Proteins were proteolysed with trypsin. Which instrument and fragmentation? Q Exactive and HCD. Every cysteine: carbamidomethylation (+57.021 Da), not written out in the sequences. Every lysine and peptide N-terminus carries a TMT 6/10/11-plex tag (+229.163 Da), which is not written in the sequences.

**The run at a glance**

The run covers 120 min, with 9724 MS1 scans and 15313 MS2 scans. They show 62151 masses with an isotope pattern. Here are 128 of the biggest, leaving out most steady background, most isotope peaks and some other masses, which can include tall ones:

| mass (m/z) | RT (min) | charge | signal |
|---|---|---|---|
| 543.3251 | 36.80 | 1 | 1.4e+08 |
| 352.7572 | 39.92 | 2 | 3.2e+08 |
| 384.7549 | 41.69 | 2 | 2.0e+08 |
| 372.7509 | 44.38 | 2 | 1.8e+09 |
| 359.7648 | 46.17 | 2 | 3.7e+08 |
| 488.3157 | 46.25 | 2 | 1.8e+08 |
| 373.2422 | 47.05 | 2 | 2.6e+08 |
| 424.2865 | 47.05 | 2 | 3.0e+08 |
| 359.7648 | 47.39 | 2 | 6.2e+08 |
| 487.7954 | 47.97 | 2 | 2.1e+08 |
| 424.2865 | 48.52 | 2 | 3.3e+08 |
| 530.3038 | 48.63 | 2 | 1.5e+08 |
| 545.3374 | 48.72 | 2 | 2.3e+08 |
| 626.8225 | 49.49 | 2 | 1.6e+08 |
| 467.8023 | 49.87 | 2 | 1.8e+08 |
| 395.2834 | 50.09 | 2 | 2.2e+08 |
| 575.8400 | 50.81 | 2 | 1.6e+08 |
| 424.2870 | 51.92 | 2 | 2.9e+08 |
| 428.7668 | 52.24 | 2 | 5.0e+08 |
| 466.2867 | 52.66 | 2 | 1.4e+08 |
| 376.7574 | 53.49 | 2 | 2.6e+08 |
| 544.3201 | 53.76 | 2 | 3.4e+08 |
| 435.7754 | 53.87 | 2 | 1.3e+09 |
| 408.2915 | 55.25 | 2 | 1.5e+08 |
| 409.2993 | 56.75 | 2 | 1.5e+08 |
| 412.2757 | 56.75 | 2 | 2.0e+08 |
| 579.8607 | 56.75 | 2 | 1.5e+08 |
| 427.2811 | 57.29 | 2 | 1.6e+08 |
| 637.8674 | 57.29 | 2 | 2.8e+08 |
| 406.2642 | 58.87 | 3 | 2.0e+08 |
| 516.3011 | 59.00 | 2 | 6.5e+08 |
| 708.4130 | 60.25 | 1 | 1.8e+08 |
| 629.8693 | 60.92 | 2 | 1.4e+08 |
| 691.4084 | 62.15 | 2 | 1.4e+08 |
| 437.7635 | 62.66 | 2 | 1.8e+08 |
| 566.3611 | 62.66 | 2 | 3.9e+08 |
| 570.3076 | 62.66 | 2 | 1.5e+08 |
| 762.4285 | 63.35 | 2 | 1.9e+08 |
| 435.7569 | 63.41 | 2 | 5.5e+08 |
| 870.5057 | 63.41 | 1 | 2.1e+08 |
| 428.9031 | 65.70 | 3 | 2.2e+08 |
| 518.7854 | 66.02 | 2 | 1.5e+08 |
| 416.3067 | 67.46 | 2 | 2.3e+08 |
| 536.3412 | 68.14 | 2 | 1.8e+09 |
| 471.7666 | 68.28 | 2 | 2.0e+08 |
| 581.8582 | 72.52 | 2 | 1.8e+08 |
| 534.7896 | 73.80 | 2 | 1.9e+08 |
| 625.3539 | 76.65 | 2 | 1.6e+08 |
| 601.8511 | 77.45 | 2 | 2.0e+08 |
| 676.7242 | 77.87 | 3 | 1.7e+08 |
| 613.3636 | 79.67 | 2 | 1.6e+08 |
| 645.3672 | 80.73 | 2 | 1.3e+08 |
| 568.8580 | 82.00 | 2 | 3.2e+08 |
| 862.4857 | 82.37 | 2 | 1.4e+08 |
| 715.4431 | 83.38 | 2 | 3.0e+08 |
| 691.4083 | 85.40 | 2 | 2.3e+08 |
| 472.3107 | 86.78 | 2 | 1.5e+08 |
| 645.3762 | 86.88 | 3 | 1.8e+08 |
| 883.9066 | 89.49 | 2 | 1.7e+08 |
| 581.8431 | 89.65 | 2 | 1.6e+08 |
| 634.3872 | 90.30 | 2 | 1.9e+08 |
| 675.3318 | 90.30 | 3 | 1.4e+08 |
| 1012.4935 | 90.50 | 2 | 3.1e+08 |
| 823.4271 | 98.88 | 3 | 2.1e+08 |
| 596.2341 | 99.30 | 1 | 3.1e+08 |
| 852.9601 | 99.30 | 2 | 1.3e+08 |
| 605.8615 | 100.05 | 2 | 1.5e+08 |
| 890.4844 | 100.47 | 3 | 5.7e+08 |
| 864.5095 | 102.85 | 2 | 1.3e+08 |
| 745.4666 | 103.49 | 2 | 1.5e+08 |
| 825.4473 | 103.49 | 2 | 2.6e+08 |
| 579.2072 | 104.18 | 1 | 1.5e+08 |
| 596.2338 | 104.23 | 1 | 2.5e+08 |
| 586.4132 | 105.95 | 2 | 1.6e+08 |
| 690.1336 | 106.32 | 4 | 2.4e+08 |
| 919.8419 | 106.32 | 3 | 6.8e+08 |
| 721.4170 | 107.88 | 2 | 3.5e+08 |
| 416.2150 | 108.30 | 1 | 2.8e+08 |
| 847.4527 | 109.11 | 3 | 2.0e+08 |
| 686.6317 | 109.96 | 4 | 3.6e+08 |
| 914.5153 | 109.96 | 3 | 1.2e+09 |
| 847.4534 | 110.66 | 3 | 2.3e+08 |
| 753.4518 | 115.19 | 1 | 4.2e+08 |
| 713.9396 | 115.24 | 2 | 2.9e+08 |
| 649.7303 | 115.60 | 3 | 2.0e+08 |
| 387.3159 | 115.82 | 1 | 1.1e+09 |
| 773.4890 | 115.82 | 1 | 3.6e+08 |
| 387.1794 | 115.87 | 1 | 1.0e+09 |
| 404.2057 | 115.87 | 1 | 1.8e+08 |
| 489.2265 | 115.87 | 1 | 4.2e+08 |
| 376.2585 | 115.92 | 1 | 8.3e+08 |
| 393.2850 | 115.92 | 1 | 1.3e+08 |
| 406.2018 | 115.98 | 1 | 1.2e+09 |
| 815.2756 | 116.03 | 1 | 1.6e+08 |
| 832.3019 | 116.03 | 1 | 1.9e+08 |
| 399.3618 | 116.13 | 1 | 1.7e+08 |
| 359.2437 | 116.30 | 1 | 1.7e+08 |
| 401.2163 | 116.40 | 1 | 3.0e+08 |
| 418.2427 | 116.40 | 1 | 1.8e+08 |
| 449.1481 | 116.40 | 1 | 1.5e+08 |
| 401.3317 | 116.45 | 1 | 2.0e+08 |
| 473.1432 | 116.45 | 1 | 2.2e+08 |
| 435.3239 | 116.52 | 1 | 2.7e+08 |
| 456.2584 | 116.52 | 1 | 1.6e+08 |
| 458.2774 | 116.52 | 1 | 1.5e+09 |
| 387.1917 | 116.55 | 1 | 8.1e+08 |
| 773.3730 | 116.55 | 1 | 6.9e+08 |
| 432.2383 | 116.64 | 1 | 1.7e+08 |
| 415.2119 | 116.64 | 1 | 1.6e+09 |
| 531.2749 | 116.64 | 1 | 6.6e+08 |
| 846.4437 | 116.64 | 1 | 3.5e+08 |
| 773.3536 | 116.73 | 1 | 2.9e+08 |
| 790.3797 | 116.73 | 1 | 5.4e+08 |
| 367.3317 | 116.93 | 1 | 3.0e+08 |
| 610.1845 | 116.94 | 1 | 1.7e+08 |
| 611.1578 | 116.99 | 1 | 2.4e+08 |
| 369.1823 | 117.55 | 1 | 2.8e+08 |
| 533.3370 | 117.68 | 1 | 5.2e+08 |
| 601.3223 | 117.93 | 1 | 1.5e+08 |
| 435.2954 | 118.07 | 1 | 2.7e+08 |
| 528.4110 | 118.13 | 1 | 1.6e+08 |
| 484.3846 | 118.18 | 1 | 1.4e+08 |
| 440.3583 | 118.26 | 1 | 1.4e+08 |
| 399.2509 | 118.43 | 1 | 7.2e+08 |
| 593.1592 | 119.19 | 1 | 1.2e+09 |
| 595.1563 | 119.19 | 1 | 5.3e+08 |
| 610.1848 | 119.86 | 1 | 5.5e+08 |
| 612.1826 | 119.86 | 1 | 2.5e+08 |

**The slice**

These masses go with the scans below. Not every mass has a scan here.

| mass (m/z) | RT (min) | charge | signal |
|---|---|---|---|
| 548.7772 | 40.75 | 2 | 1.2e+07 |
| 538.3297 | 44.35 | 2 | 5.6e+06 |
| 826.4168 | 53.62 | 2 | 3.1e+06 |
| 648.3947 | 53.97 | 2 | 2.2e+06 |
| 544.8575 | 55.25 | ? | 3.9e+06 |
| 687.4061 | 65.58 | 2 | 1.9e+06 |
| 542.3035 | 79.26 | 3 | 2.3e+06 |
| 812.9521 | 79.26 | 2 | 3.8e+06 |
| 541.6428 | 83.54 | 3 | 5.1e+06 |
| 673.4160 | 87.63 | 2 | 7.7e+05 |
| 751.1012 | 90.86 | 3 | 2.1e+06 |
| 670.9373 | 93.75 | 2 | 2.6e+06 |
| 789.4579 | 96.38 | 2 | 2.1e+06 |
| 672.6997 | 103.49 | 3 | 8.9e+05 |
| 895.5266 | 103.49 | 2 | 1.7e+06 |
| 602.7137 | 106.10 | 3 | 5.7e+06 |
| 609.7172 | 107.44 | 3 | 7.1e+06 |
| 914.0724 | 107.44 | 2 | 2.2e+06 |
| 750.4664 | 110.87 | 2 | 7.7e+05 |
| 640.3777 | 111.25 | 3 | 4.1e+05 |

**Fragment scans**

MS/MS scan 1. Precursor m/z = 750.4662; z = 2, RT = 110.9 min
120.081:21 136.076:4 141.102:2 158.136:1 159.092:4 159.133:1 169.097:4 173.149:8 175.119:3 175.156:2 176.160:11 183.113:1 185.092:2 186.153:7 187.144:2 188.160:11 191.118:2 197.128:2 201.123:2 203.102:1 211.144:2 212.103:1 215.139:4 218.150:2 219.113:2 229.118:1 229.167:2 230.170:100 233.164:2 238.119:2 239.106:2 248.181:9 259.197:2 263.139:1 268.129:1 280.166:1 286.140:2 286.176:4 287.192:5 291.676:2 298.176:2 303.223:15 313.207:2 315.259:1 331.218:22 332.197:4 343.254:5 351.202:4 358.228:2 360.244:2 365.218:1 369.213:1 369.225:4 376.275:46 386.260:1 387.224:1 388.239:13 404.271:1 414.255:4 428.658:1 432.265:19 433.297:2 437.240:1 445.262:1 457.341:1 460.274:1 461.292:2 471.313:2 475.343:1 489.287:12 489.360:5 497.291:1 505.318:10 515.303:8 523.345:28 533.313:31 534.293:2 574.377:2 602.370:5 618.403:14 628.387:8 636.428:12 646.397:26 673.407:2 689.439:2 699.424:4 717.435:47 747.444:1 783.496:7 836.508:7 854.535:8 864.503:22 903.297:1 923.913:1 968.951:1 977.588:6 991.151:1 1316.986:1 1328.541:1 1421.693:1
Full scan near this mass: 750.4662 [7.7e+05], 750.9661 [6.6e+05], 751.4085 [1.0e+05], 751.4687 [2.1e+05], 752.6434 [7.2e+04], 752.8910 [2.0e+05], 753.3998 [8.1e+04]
Proposed sequence: TTTLAFIFK (confidence 99%)
Marked peaks: 120.081 is imm. F, 185.092 is internal TT-H2O, 187.144 is internal TL-CO, 191.118 is internal AF-CO, 197.128 is internal TL-H2O, 203.102 is internal TT, 215.139 is internal TL, 219.113 is internal AF, 230.170 is cleaved tag, 286.176 is internal TLA, 303.223 is a_1+, 331.218 is b_1+, 332.197 is internal LAF, 376.275 is y_1+, 387.224 is internal TTLA, 404.271 is a_2+, 414.255 is b_2-H2O+, 432.265 is b_2+, 505.318 is a_3+, 515.303 is b_3-H2O+, 523.345 is y_2+, 533.313 is b_3+, 618.403 is a_4+, 628.387 is b_4-H2O+, 636.428 is y_3+, 646.397 is b_4+, 689.439 is a_5+, 699.424 is b_5-H2O+, 717.435 is b_5+, 783.496 is y_4+, 836.508 is a_6+, 854.535 is y_5+, 864.503 is b_6+, 977.588 is b_7+

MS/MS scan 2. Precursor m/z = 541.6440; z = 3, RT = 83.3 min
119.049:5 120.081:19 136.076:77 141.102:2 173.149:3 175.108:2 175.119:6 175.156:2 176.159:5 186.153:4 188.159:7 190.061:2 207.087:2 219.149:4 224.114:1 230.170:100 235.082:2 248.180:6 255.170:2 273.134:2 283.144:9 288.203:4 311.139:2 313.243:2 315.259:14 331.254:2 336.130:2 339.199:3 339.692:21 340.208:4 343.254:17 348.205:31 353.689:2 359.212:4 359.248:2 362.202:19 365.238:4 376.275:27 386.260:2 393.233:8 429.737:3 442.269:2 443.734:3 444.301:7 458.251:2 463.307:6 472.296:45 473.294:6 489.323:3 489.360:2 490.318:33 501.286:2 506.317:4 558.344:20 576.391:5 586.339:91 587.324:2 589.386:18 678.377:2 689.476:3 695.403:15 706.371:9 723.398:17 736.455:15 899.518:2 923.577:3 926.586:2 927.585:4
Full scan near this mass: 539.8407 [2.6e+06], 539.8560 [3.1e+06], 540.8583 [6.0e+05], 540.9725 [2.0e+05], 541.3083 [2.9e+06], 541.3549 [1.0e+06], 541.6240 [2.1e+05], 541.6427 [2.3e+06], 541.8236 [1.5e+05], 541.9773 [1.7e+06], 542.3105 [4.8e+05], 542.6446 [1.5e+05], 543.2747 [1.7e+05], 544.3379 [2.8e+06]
Proposed sequence: IENHYFVNK picked at isotope +1 (confidence 99%)
Marked peaks: 120.081 is imm. F, 136.076 is imm. Y, 230.170 is cleaved tag, 283.144 is internal YF-CO, 311.139 is internal YF, 315.259 is a_1+, 343.254 is b_1+, 353.689 is b_4-NH3++, 359.248 is y_1-NH3+, 362.202 is b_4++, 376.275 is y_1+, 443.734 is b_5++, 444.301 is a_2+, 472.296 is b_2+, 473.294 is y_2-NH3+, 490.318 is y_2+, 558.344 is a_3+, 586.339 is b_3+, 589.386 is y_3+, 695.403 is a_4+, 706.371 is b_4-NH3+, 723.398 is b_4+, 736.455 is y_4+, 899.518 is y_5+

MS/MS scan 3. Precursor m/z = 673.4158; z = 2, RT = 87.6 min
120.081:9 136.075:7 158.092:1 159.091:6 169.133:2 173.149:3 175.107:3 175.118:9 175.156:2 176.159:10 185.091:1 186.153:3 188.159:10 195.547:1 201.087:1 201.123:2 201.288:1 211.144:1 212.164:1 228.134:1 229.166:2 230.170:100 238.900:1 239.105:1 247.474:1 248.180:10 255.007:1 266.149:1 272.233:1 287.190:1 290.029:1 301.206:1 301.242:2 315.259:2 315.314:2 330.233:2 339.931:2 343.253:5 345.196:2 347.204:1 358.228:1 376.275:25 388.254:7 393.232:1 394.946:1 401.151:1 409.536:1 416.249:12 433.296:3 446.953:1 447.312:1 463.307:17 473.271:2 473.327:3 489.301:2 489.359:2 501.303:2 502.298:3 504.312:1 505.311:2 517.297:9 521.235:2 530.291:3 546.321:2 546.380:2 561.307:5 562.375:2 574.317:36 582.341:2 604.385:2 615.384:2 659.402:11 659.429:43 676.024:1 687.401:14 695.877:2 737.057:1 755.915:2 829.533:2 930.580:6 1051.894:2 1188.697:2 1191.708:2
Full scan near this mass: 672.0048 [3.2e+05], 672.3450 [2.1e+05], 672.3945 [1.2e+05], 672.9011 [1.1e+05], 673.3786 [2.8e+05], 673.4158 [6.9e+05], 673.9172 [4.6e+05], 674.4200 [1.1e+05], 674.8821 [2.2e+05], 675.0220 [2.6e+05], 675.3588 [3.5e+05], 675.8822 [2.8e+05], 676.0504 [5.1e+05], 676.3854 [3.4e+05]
Proposed sequence: WTGIPVSK (confidence 99%)
Marked peaks: 159.091 is imm. W, 230.170 is cleaved tag, 376.275 is y_1+, 388.254 is a_1+, 416.249 is b_1+, 463.307 is y_2+, 489.301 is a_2+, 517.297 is b_2+, 546.321 is a_3+, 562.375 is y_3+, 574.317 is b_3+, 659.402 is a_4+, 659.429 is y_4+, 687.401 is b_4+, 829.533 is y_6+, 930.580 is y_7+

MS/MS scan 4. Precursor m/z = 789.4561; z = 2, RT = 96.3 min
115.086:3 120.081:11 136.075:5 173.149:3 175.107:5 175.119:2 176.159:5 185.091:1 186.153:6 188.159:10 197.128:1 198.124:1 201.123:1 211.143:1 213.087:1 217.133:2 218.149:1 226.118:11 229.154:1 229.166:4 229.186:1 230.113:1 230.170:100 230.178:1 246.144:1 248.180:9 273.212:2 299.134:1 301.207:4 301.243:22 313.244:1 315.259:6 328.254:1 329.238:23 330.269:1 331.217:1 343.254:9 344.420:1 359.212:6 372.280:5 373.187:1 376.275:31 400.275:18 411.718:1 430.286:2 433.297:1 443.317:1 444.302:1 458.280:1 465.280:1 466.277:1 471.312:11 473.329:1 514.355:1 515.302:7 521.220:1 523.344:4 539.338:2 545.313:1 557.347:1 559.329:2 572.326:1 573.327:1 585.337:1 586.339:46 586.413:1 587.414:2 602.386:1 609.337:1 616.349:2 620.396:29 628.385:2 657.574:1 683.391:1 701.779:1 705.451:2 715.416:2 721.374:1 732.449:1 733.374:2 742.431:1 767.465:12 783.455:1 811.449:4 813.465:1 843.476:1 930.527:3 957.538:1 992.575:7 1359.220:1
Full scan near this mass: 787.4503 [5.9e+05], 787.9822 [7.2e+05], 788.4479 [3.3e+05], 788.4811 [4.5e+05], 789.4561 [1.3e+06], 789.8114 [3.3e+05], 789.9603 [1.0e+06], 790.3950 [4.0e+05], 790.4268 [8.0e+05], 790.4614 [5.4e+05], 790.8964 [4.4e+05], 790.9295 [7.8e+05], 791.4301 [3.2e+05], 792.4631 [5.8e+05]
Proposed sequence: VAADPQFPFK (confidence 99%)
Marked peaks: 120.081 is imm. F, 185.091 is internal DP-CO, 198.124 is internal PQ-CO, 213.087 is internal DP, 226.118 is internal PQ, 230.170 is cleaved tag, 301.243 is a_1+, 329.238 is b_1+, 372.280 is a_2+, 373.187 is internal PQF, 376.275 is y_1+, 400.275 is b_2+, 443.317 is a_3+, 471.312 is b_3+, 523.344 is y_2+, 586.339 is b_4+, 602.386 is y_3-H2O+, 620.396 is y_3+, 683.391 is b_5+, 767.465 is y_4+, 783.455 is a_6+, 811.449 is b_6+, 992.575 is y_6+

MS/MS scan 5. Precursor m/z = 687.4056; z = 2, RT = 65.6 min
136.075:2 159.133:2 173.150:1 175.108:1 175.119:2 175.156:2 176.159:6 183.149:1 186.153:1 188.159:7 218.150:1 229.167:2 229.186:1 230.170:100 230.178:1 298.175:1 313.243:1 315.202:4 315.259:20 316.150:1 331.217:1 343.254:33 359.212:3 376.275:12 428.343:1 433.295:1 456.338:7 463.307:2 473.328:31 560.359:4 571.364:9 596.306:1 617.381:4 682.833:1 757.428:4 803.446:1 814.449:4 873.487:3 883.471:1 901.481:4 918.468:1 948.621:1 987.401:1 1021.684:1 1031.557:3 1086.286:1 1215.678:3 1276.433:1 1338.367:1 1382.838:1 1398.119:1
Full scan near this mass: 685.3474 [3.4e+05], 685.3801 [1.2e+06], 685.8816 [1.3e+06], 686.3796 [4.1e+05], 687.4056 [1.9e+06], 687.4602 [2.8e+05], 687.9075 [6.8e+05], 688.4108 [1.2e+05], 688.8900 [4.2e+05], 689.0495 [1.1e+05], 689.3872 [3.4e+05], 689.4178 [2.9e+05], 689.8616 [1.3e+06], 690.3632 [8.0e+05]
Proposed sequence: IIDDAGSPK (confidence 99%)
Marked peaks: 230.170 is cleaved tag, 315.259 is a_1+, 343.254 is b_1+, 376.275 is y_1+, 428.343 is a_2+, 456.338 is b_2+, 473.328 is y_2+, 560.359 is y_3+, 571.364 is b_3+, 617.381 is y_4+, 757.428 is b_5+, 803.446 is y_6+, 814.449 is b_6+, 873.487 is a_7+, 883.471 is b_7-H2O+, 901.481 is b_7+, 918.468 is y_7+, 1031.557 is y_8+

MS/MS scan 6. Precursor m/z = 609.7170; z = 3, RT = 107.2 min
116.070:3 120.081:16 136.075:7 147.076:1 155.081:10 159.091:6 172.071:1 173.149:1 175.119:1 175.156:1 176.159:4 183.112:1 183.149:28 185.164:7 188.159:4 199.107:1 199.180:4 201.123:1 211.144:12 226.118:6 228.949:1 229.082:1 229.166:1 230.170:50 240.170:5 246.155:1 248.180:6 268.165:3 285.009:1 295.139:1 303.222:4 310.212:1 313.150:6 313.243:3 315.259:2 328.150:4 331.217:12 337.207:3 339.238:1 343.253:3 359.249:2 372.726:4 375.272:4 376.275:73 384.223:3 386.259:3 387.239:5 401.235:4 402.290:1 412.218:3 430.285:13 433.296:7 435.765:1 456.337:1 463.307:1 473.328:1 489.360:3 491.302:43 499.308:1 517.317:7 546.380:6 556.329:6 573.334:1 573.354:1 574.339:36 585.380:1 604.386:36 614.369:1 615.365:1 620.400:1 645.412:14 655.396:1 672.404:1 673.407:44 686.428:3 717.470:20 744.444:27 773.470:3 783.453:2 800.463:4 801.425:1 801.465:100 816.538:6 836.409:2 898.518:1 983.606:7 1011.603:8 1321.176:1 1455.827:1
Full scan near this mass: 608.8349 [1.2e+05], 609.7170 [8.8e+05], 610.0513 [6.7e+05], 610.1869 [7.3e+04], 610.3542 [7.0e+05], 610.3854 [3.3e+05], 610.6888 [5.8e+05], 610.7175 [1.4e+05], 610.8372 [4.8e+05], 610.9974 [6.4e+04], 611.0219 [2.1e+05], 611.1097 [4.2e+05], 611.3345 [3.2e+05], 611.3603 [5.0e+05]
Proposed sequence: TVSGVAGPLVILDK (confidence 99%)
Marked peaks: 155.081 is internal GP, 183.149 is internal PL-CO, 211.144 is internal PL, 226.118 is internal AGP, 230.170 is cleaved tag, 246.155 is y_2++, 268.165 is internal GPL, 303.222 is a_1+, 310.212 is internal PLV, 331.217 is b_1+, 359.249 is y_1-NH3+, 376.275 is y_1+, 402.290 is a_2+, 430.285 is b_2+, 491.302 is y_2+, 499.308 is b_3-H2O+, 517.317 is b_3+, 556.329 is b_4-H2O+, 574.339 is b_4+, 604.386 is y_3+, 645.412 is a_5+, 655.396 is b_5-H2O+, 673.407 is b_5+, 717.470 is y_4+, 744.444 is b_6+, 773.470 is a_7+, 783.453 is b_7-H2O+, 801.465 is b_7+, 816.538 is y_5+, 898.518 is b_8+, 983.606 is a_9+, 1011.603 is b_9+

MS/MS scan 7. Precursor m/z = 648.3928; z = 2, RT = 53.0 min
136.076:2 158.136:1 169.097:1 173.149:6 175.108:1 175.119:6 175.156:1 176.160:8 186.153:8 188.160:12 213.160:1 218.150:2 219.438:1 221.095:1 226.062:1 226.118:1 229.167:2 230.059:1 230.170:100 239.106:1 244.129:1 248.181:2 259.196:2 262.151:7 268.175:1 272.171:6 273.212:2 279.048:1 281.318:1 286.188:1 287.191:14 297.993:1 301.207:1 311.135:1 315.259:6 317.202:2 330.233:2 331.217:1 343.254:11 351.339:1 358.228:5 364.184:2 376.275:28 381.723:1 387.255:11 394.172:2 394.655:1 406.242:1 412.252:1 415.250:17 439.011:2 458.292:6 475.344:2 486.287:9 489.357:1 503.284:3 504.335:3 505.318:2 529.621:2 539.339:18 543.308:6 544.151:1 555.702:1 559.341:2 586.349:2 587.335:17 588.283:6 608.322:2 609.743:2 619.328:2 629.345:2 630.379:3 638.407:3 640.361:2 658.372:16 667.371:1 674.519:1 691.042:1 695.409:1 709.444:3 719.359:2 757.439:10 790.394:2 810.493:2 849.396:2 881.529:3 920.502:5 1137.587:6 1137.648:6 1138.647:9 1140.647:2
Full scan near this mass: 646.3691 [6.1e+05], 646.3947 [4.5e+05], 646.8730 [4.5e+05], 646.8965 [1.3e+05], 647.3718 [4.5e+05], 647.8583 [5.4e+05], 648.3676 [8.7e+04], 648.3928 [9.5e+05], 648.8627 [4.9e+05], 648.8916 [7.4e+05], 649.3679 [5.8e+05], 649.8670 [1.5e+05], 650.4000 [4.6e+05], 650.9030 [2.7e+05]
Proposed sequence: GQATAVYK (confidence 99%)
Marked peaks: 136.076 is imm. Y, 226.118 is internal ATA-H2O, 230.170 is cleaved tag, 244.129 is internal ATA, 259.196 is a_1+, 287.191 is b_1+, 376.275 is y_1+, 387.255 is a_2+, 415.250 is b_2+, 458.292 is a_3+, 486.287 is b_3+, 539.339 is y_2+, 559.341 is a_4+, 587.335 is b_4+, 630.379 is a_5+, 638.407 is y_3+, 640.361 is b_5-H2O+, 658.372 is b_5+, 709.444 is y_4+, 757.439 is b_6+, 810.493 is y_5+, 881.529 is y_6+, 920.502 is b_7+

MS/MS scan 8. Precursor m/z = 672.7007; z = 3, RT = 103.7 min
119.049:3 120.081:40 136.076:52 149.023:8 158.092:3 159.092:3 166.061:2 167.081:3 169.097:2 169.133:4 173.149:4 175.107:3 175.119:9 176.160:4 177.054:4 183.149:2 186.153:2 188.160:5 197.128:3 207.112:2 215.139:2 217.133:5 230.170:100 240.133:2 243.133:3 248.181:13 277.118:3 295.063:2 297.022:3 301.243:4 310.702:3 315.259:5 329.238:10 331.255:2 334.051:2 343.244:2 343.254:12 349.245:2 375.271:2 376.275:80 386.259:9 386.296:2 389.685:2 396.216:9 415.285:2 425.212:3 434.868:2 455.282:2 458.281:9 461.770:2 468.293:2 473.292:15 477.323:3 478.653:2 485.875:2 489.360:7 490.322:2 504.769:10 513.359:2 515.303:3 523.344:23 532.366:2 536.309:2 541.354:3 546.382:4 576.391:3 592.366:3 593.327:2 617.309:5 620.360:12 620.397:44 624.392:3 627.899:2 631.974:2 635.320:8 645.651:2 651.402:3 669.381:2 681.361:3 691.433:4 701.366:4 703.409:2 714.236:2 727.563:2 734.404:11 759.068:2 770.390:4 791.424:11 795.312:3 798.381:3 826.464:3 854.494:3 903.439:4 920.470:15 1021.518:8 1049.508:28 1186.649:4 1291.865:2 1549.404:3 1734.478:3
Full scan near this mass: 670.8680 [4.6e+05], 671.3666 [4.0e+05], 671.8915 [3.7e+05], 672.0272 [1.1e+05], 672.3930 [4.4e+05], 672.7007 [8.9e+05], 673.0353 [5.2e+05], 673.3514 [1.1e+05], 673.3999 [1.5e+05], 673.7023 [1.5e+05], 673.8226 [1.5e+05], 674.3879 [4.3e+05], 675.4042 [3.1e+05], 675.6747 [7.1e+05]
Proposed sequence: VGSFNGEEIYAPFK (confidence 99%)
Marked peaks: 120.081 is imm. F, 136.076 is imm. Y, 169.097 is internal AP, 215.139 is internal EI-CO, 230.170 is cleaved tag, 243.133 is internal EI, 301.243 is a_1+, 310.702 is y_3++, 329.238 is b_1+, 376.275 is y_1+, 386.259 is b_2+, 455.282 is b_3-H2O+, 473.292 is b_3+, 523.344 is y_2+, 592.366 is a_4+, 620.360 is b_4+, 620.397 is y_3+, 691.433 is y_4+, 734.404 is b_5+, 791.424 is b_6+, 854.494 is y_5+, 903.439 is b_7-NH3+, 920.470 is b_7+, 1021.518 is a_8+, 1049.508 is b_8+

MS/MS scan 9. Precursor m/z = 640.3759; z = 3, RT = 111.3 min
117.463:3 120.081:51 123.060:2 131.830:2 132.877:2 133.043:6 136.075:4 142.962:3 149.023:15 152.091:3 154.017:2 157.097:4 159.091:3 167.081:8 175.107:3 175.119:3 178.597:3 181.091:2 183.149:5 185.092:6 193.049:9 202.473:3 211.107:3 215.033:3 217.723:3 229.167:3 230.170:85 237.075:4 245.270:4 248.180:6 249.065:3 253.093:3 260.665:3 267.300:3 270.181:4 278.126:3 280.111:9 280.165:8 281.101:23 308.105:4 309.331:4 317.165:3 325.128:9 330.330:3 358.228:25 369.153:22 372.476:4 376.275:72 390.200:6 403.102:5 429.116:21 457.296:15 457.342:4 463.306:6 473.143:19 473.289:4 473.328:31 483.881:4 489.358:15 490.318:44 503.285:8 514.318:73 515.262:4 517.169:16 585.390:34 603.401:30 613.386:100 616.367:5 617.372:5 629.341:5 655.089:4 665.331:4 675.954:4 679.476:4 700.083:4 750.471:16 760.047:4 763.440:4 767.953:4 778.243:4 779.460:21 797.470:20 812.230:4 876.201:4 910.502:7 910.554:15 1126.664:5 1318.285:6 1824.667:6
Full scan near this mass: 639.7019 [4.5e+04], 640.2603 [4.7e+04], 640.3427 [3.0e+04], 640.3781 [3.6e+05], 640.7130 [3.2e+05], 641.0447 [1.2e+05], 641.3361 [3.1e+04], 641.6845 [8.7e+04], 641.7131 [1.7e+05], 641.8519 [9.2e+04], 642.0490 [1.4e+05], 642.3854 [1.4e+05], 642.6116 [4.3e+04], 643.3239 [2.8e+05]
Proposed sequence: QVGVPSLVCFLNK (confidence 99%)
Marked peaks: 120.081 is imm. F, 133.043 is imm. C(cam), 157.097 is internal VG, 167.081 is internal PS-H2O, 185.092 is internal PS, 230.170 is cleaved tag, 280.111 is internal CF-CO, 308.105 is internal CF, 358.228 is b_1+, 376.275 is y_1+, 457.296 is b_2+, 473.289 is y_2-NH3+, 490.318 is y_2+, 514.318 is b_3+, 585.390 is y_3-H2O+, 603.401 is y_3+, 613.386 is b_4+, 750.471 is y_4+, 779.460 is b_6-H2O+, 797.470 is b_6+, 910.502 is y_5+, 910.554 is b_7+

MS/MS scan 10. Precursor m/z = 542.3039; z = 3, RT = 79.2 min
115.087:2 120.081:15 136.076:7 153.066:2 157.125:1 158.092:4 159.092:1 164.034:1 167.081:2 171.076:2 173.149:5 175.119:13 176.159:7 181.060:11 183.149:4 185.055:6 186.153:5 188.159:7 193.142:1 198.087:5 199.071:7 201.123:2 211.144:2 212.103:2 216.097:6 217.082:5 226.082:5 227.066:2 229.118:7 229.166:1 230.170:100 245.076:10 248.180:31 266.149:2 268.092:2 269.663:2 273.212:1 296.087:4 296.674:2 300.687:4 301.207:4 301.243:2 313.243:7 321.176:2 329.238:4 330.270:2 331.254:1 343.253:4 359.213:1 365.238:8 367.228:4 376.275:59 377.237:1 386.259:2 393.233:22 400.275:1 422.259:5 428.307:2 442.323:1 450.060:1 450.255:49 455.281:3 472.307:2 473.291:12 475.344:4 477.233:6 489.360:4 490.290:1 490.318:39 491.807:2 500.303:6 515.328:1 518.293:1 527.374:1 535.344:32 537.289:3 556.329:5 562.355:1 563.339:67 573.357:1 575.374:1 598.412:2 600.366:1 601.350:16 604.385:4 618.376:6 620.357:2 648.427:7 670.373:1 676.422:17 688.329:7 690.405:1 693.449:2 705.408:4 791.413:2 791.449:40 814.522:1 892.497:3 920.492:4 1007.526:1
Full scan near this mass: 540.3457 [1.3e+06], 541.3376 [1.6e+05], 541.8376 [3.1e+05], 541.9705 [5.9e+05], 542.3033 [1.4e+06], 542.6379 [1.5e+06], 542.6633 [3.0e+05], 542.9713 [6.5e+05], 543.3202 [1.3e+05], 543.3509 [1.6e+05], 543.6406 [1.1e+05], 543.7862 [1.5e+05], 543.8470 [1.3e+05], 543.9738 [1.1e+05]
Proposed sequence: YGLLDESQNK (confidence 99%)
Marked peaks: 136.076 is imm. Y, 198.087 is internal SQ-H2O, 199.071 is internal ES-H2O, 201.123 is internal LD-CO, 216.097 is internal SQ, 217.082 is internal ES, 227.066 is internal DE-H2O, 229.118 is internal LD, 230.170 is cleaved tag, 245.076 is internal DE, 365.238 is a_1+, 376.275 is y_1+, 393.233 is b_1+, 422.259 is a_2+, 450.255 is b_2+, 472.307 is y_2-H2O+, 473.291 is y_2-NH3+, 490.318 is y_2+, 535.344 is a_3+, 563.339 is b_3+, 600.366 is y_3-H2O+, 601.350 is y_3-NH3+, 618.376 is y_3+, 648.427 is a_4+, 676.422 is b_4+, 705.408 is y_4+, 791.449 is b_5+, 892.497 is a_6+, 920.492 is b_6+, 1007.526 is b_7+

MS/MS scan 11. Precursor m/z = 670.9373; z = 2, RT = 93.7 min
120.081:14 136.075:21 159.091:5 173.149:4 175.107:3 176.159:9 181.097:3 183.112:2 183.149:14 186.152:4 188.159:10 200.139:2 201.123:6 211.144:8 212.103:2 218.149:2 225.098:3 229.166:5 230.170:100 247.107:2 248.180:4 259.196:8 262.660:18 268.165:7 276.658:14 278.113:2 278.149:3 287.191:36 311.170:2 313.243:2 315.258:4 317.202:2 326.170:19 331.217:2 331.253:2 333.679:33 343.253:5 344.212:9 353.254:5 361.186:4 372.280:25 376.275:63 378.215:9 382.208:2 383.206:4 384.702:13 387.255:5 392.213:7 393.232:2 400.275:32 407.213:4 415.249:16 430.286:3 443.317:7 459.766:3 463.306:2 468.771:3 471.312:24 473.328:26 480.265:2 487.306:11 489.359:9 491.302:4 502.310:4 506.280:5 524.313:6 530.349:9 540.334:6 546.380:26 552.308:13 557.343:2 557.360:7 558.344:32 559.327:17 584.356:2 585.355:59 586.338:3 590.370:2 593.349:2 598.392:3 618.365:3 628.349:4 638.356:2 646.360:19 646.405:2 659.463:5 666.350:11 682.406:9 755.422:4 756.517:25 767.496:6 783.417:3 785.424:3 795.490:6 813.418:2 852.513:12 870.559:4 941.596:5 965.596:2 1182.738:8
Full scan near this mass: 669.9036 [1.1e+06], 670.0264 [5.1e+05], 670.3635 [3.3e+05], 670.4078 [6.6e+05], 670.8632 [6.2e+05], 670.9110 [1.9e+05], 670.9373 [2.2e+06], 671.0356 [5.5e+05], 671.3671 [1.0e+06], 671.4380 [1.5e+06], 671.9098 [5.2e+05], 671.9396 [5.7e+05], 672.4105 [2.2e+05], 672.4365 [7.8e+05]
Proposed sequence: GIANPLGIK (confidence 99%)
Marked peaks: 230.170 is cleaved tag, 259.196 is a_1+, 268.165 is internal PLG, 287.191 is b_1+, 372.280 is a_2+, 376.275 is y_1+, 382.208 is internal NPLG, 400.275 is b_2+, 443.317 is a_3+, 471.312 is b_3+, 489.359 is y_2+, 546.380 is y_3+, 557.360 is a_4+, 585.355 is b_4+, 659.463 is y_4+, 682.406 is b_5+, 756.517 is y_5+, 767.496 is a_6+, 795.490 is b_6+, 852.513 is b_7+, 870.559 is y_6+, 941.596 is y_7+, 965.596 is b_8+

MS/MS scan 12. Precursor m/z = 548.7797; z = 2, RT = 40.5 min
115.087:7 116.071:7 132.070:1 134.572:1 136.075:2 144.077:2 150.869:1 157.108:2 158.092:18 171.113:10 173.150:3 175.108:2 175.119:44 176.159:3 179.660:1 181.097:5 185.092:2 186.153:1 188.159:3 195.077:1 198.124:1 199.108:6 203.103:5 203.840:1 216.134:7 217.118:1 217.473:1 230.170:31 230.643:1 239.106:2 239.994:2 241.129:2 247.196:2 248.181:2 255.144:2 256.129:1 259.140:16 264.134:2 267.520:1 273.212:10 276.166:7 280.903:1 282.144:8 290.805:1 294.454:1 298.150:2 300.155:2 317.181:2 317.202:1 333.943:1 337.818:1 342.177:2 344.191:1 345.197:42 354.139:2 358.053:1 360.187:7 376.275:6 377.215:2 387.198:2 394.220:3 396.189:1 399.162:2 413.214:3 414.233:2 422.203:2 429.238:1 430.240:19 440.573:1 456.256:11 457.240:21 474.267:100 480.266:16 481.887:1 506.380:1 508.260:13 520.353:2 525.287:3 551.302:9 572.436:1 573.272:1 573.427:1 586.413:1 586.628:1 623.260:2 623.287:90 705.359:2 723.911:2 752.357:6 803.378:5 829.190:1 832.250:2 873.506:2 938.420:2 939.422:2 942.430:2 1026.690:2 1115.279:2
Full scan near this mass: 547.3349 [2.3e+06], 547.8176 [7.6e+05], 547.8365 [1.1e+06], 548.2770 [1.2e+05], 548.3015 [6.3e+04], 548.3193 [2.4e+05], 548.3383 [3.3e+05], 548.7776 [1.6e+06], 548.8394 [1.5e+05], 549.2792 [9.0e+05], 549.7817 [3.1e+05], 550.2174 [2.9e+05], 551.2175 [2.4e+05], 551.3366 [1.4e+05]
Proposed sequence: DYDPTTR (confidence 90%)
Marked peaks: 136.075 is imm. Y, 157.108 is y_1-H2O+, 158.092 is y_1-NH3+, 171.113 is internal PT-CO, 175.108 is internal TT-CO, 175.119 is y_1+, 181.097 is internal PT-H2O, 185.092 is internal TT-H2O, 199.108 is internal PT, 203.103 is internal TT, 230.170 is cleaved tag, 259.140 is y_2-NH3+, 276.166 is y_2+, 282.144 is internal PTT-H2O, 300.155 is internal PTT, 317.202 is a_1+, 345.197 is b_1+, 360.187 is y_3-NH3+, 377.215 is y_3+, 456.256 is y_4-H2O+, 457.240 is y_4-NH3+, 474.267 is y_4+, 480.266 is a_2+, 508.260 is b_2+, 623.287 is b_3+, 752.357 is y_6+, 803.378 is b_5-H2O+

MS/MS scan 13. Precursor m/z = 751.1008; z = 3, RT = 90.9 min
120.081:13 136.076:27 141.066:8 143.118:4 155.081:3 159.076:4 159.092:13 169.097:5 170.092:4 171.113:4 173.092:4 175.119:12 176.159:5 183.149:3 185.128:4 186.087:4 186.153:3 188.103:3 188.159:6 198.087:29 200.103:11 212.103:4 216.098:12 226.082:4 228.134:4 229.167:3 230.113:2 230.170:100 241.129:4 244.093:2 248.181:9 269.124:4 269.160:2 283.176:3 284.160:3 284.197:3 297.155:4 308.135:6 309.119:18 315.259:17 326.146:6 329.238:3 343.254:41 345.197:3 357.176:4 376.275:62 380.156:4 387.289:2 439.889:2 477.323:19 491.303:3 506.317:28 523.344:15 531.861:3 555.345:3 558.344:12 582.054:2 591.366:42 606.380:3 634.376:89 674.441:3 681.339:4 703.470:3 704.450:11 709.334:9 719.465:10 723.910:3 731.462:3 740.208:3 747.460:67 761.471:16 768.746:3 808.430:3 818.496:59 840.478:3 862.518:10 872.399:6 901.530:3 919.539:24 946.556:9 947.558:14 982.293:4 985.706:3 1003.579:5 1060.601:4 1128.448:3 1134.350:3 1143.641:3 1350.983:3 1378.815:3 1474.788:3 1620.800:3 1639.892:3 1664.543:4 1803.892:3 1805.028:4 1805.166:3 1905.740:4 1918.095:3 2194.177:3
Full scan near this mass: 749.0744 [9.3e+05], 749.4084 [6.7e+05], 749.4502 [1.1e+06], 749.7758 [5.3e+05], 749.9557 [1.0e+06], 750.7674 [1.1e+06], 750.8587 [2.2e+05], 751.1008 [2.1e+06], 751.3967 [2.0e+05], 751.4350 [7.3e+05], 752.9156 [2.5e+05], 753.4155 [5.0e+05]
Proposed sequence: LYQLAQGGTAVGTGLNTK picked at isotope +1 (confidence 50%); else IYQLAQGGTAVGTGLNTK picked at isotope +1 (confidence 50%)
I/L variants: identical fragment masses.
Marked peaks for the first candidate: 136.076 is imm. Y, 141.066 is internal GT-H2O, 143.118 is internal AV-CO, 155.081 is internal TA-H2O, 159.076 is internal GT, 171.113 is internal AV, 173.092 is internal TA, 185.128 is internal LA, 186.087 is internal QG, 188.103 is internal NT-CO, 198.087 is internal NT-H2O, 200.103 is internal AQ, 212.103 is internal GTA-H2O, 216.098 is internal NT, 228.134 is internal LN, 230.113 is internal GTA, 230.170 is cleaved tag, 315.259 is a_1+, 343.254 is b_1+, 376.275 is y_1+, 477.323 is y_2+, 506.317 is b_2+, 591.366 is y_3+, 606.380 is a_3+, 634.376 is b_3+, 704.450 is y_4+, 719.465 is a_4+, 747.460 is b_4+, 761.471 is y_5+, 818.496 is b_5+, 862.518 is y_6+, 901.530 is y_7-H2O+, 919.539 is y_7+, 946.556 is b_6+, 947.558 is b_6+ M+1, 1003.579 is b_7+, 1060.601 is b_8+, 1143.641 is b_9-H2O+

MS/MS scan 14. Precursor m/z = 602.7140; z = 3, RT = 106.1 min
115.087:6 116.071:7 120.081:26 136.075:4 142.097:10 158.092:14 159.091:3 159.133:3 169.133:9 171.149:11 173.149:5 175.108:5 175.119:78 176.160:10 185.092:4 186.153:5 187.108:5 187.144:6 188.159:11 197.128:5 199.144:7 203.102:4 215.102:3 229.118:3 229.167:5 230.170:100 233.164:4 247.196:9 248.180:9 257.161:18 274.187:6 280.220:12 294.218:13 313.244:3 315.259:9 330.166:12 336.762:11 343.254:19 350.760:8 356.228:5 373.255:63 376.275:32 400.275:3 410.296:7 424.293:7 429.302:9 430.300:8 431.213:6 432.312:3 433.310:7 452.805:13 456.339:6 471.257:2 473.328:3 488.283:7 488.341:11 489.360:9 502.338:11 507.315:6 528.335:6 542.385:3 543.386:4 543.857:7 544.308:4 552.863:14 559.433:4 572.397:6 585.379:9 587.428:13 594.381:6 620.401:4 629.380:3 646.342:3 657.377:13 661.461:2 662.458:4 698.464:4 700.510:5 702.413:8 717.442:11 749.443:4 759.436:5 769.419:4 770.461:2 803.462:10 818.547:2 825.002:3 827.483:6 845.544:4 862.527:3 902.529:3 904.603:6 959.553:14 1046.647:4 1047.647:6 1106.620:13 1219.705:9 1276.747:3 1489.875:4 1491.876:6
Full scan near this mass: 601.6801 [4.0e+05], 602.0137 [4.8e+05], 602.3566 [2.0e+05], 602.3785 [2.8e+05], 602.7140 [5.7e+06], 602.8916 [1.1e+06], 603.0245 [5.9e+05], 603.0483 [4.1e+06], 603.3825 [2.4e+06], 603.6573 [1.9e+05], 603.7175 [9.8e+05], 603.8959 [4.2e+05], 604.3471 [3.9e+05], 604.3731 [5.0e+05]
Proposed sequence: KLFGVTTLDVVR (confidence 99%)
Marked peaks: 120.081 is imm. F, 158.092 is y_1-NH3+, 171.149 is internal VV-CO, 175.108 is internal TT-CO, 175.119 is y_1+, 185.092 is internal TT-H2O, 187.108 is internal DV-CO, 199.144 is internal VV, 203.102 is internal TT, 215.102 is internal DV, 229.118 is internal LD, 230.170 is cleaved tag, 257.161 is y_2-NH3+, 274.187 is y_2+, 294.218 is b_1++, 330.166 is internal TLD, 350.760 is b_2++, 356.228 is y_3-NH3+, 373.255 is y_3+, 424.293 is b_3++, 431.213 is internal TTLD, 452.805 is b_4++, 471.257 is y_4-NH3+, 488.283 is y_4+, 502.338 is b_5++, 543.857 is b_6-H2O++, 552.863 is b_6++, 559.433 is a_1+, 587.428 is b_1+, 594.381 is b_7-H2O++, 700.510 is b_2+, 702.413 is y_6+, 717.442 is b_9++, 803.462 is y_7+, 902.529 is y_8+, 904.603 is b_4+, 959.553 is y_9+, 1106.620 is y_10+, 1219.705 is y_11+

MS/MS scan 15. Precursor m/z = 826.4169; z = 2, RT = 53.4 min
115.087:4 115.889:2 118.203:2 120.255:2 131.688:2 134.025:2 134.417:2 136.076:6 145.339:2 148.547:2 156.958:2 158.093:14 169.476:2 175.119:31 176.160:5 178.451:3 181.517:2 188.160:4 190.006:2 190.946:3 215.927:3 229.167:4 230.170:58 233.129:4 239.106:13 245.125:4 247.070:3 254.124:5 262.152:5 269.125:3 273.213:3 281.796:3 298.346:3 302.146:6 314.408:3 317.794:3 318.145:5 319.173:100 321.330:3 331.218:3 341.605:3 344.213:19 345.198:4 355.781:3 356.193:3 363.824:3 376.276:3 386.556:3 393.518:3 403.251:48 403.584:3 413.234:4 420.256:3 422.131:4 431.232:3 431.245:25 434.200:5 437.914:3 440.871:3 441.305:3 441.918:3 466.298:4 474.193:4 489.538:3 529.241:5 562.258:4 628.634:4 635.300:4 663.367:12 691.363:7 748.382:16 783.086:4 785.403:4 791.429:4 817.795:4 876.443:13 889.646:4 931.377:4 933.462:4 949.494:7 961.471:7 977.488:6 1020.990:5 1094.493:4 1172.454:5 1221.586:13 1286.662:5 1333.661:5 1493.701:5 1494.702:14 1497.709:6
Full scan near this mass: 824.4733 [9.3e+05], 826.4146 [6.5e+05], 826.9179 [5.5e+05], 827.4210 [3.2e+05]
Proposed sequence: GGSPYGAGTLAGDGSR (confidence 75%)
Marked peaks: 136.076 is imm. Y, 158.093 is y_1-NH3+, 175.119 is y_1+, 230.170 is cleaved tag, 245.125 is y_2-NH3+, 262.152 is y_2+, 302.146 is y_3-NH3+, 318.145 is internal PYG, 319.173 is y_3+, 344.213 is b_2+, 403.251 is a_3+, 413.234 is b_3-H2O+, 431.245 is b_3+, 434.200 is y_4+, 474.193 is y_5-NH3+, 562.258 is y_6+, 663.367 is a_5+, 691.363 is b_5+, 748.382 is b_6+, 876.443 is b_8+, 949.494 is a_9+, 961.471 is y_11+, 977.488 is b_9+, 1221.586 is y_13+, 1333.661 is b_13+

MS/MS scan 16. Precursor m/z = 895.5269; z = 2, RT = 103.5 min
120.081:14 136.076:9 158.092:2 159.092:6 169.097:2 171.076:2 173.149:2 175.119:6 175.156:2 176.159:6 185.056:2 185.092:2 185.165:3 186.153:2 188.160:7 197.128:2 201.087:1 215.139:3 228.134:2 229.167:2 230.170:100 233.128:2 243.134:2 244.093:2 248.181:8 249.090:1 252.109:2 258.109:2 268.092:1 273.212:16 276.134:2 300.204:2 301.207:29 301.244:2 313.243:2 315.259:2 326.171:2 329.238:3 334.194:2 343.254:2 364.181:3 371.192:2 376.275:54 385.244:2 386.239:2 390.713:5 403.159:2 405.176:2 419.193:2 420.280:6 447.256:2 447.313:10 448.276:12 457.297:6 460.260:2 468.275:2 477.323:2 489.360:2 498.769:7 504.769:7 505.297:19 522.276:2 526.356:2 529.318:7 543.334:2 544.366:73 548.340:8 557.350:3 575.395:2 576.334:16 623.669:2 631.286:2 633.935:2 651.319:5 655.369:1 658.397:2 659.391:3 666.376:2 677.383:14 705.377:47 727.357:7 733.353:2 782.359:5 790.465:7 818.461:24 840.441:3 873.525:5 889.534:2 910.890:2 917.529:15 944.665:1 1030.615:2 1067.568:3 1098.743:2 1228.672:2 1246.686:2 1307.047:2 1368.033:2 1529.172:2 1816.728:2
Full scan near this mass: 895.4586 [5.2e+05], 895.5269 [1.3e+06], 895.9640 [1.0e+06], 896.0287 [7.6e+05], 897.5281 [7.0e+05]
Proposed sequence: AFGAELVLTDPAK (confidence 99%)
Marked peaks: 120.081 is imm. F, 169.097 is internal PA, 197.128 is internal LT-H2O, 201.087 is internal AE, 215.139 is internal LT, 230.170 is cleaved tag, 243.134 is internal EL, 258.109 is internal GAE, 273.212 is a_1+, 276.134 is internal FGA, 301.207 is b_1+, 371.192 is internal GAEL, 376.275 is y_1+, 405.176 is internal FGAE, 420.280 is a_2+, 447.313 is y_2+, 448.276 is b_2+, 505.297 is b_3+, 526.356 is y_3-H2O+, 544.366 is y_3+, 548.340 is a_4+, 576.334 is b_4+, 659.391 is y_4+, 677.383 is a_5+, 705.377 is b_5+, 790.465 is a_6+, 818.461 is b_6+, 873.525 is y_6+, 889.534 is a_7+, 917.529 is b_7+, 1030.615 is b_8+, 1228.672 is b_10-H2O+, 1246.686 is b_10+

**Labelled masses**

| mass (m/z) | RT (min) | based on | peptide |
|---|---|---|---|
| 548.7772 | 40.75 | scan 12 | DYDPTTR |
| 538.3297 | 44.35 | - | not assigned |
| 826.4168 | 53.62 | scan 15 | GGSPYGAGTLAGDGSR (uncertain) |
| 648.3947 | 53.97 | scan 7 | GQATAVYK |
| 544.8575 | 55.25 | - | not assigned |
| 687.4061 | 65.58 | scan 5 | IIDDAGSPK |
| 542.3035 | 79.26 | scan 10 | YGLLDESQNK |
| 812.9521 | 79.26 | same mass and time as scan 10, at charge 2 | YGLLDESQNK |
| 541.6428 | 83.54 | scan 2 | IENHYFVNK picked at isotope +1 |
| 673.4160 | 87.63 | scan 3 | WTGIPVSK |
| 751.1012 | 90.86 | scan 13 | LYQLAQGGTAVGTGLNTK picked at isotope +1 (I or L uncertain) |
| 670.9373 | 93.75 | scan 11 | GIANPLGIK |
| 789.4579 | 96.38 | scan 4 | VAADPQFPFK |
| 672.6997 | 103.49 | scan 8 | VGSFNGEEIYAPFK |
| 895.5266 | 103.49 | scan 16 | AFGAELVLTDPAK |
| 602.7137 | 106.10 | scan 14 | KLFGVTTLDVVR |
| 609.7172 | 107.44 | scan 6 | TVSGVAGPLVILDK |
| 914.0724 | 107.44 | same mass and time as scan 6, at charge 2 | TVSGVAGPLVILDK |
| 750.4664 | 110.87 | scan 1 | TTTLAFIFK |
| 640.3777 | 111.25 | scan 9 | QVGVPSLVCFLNK |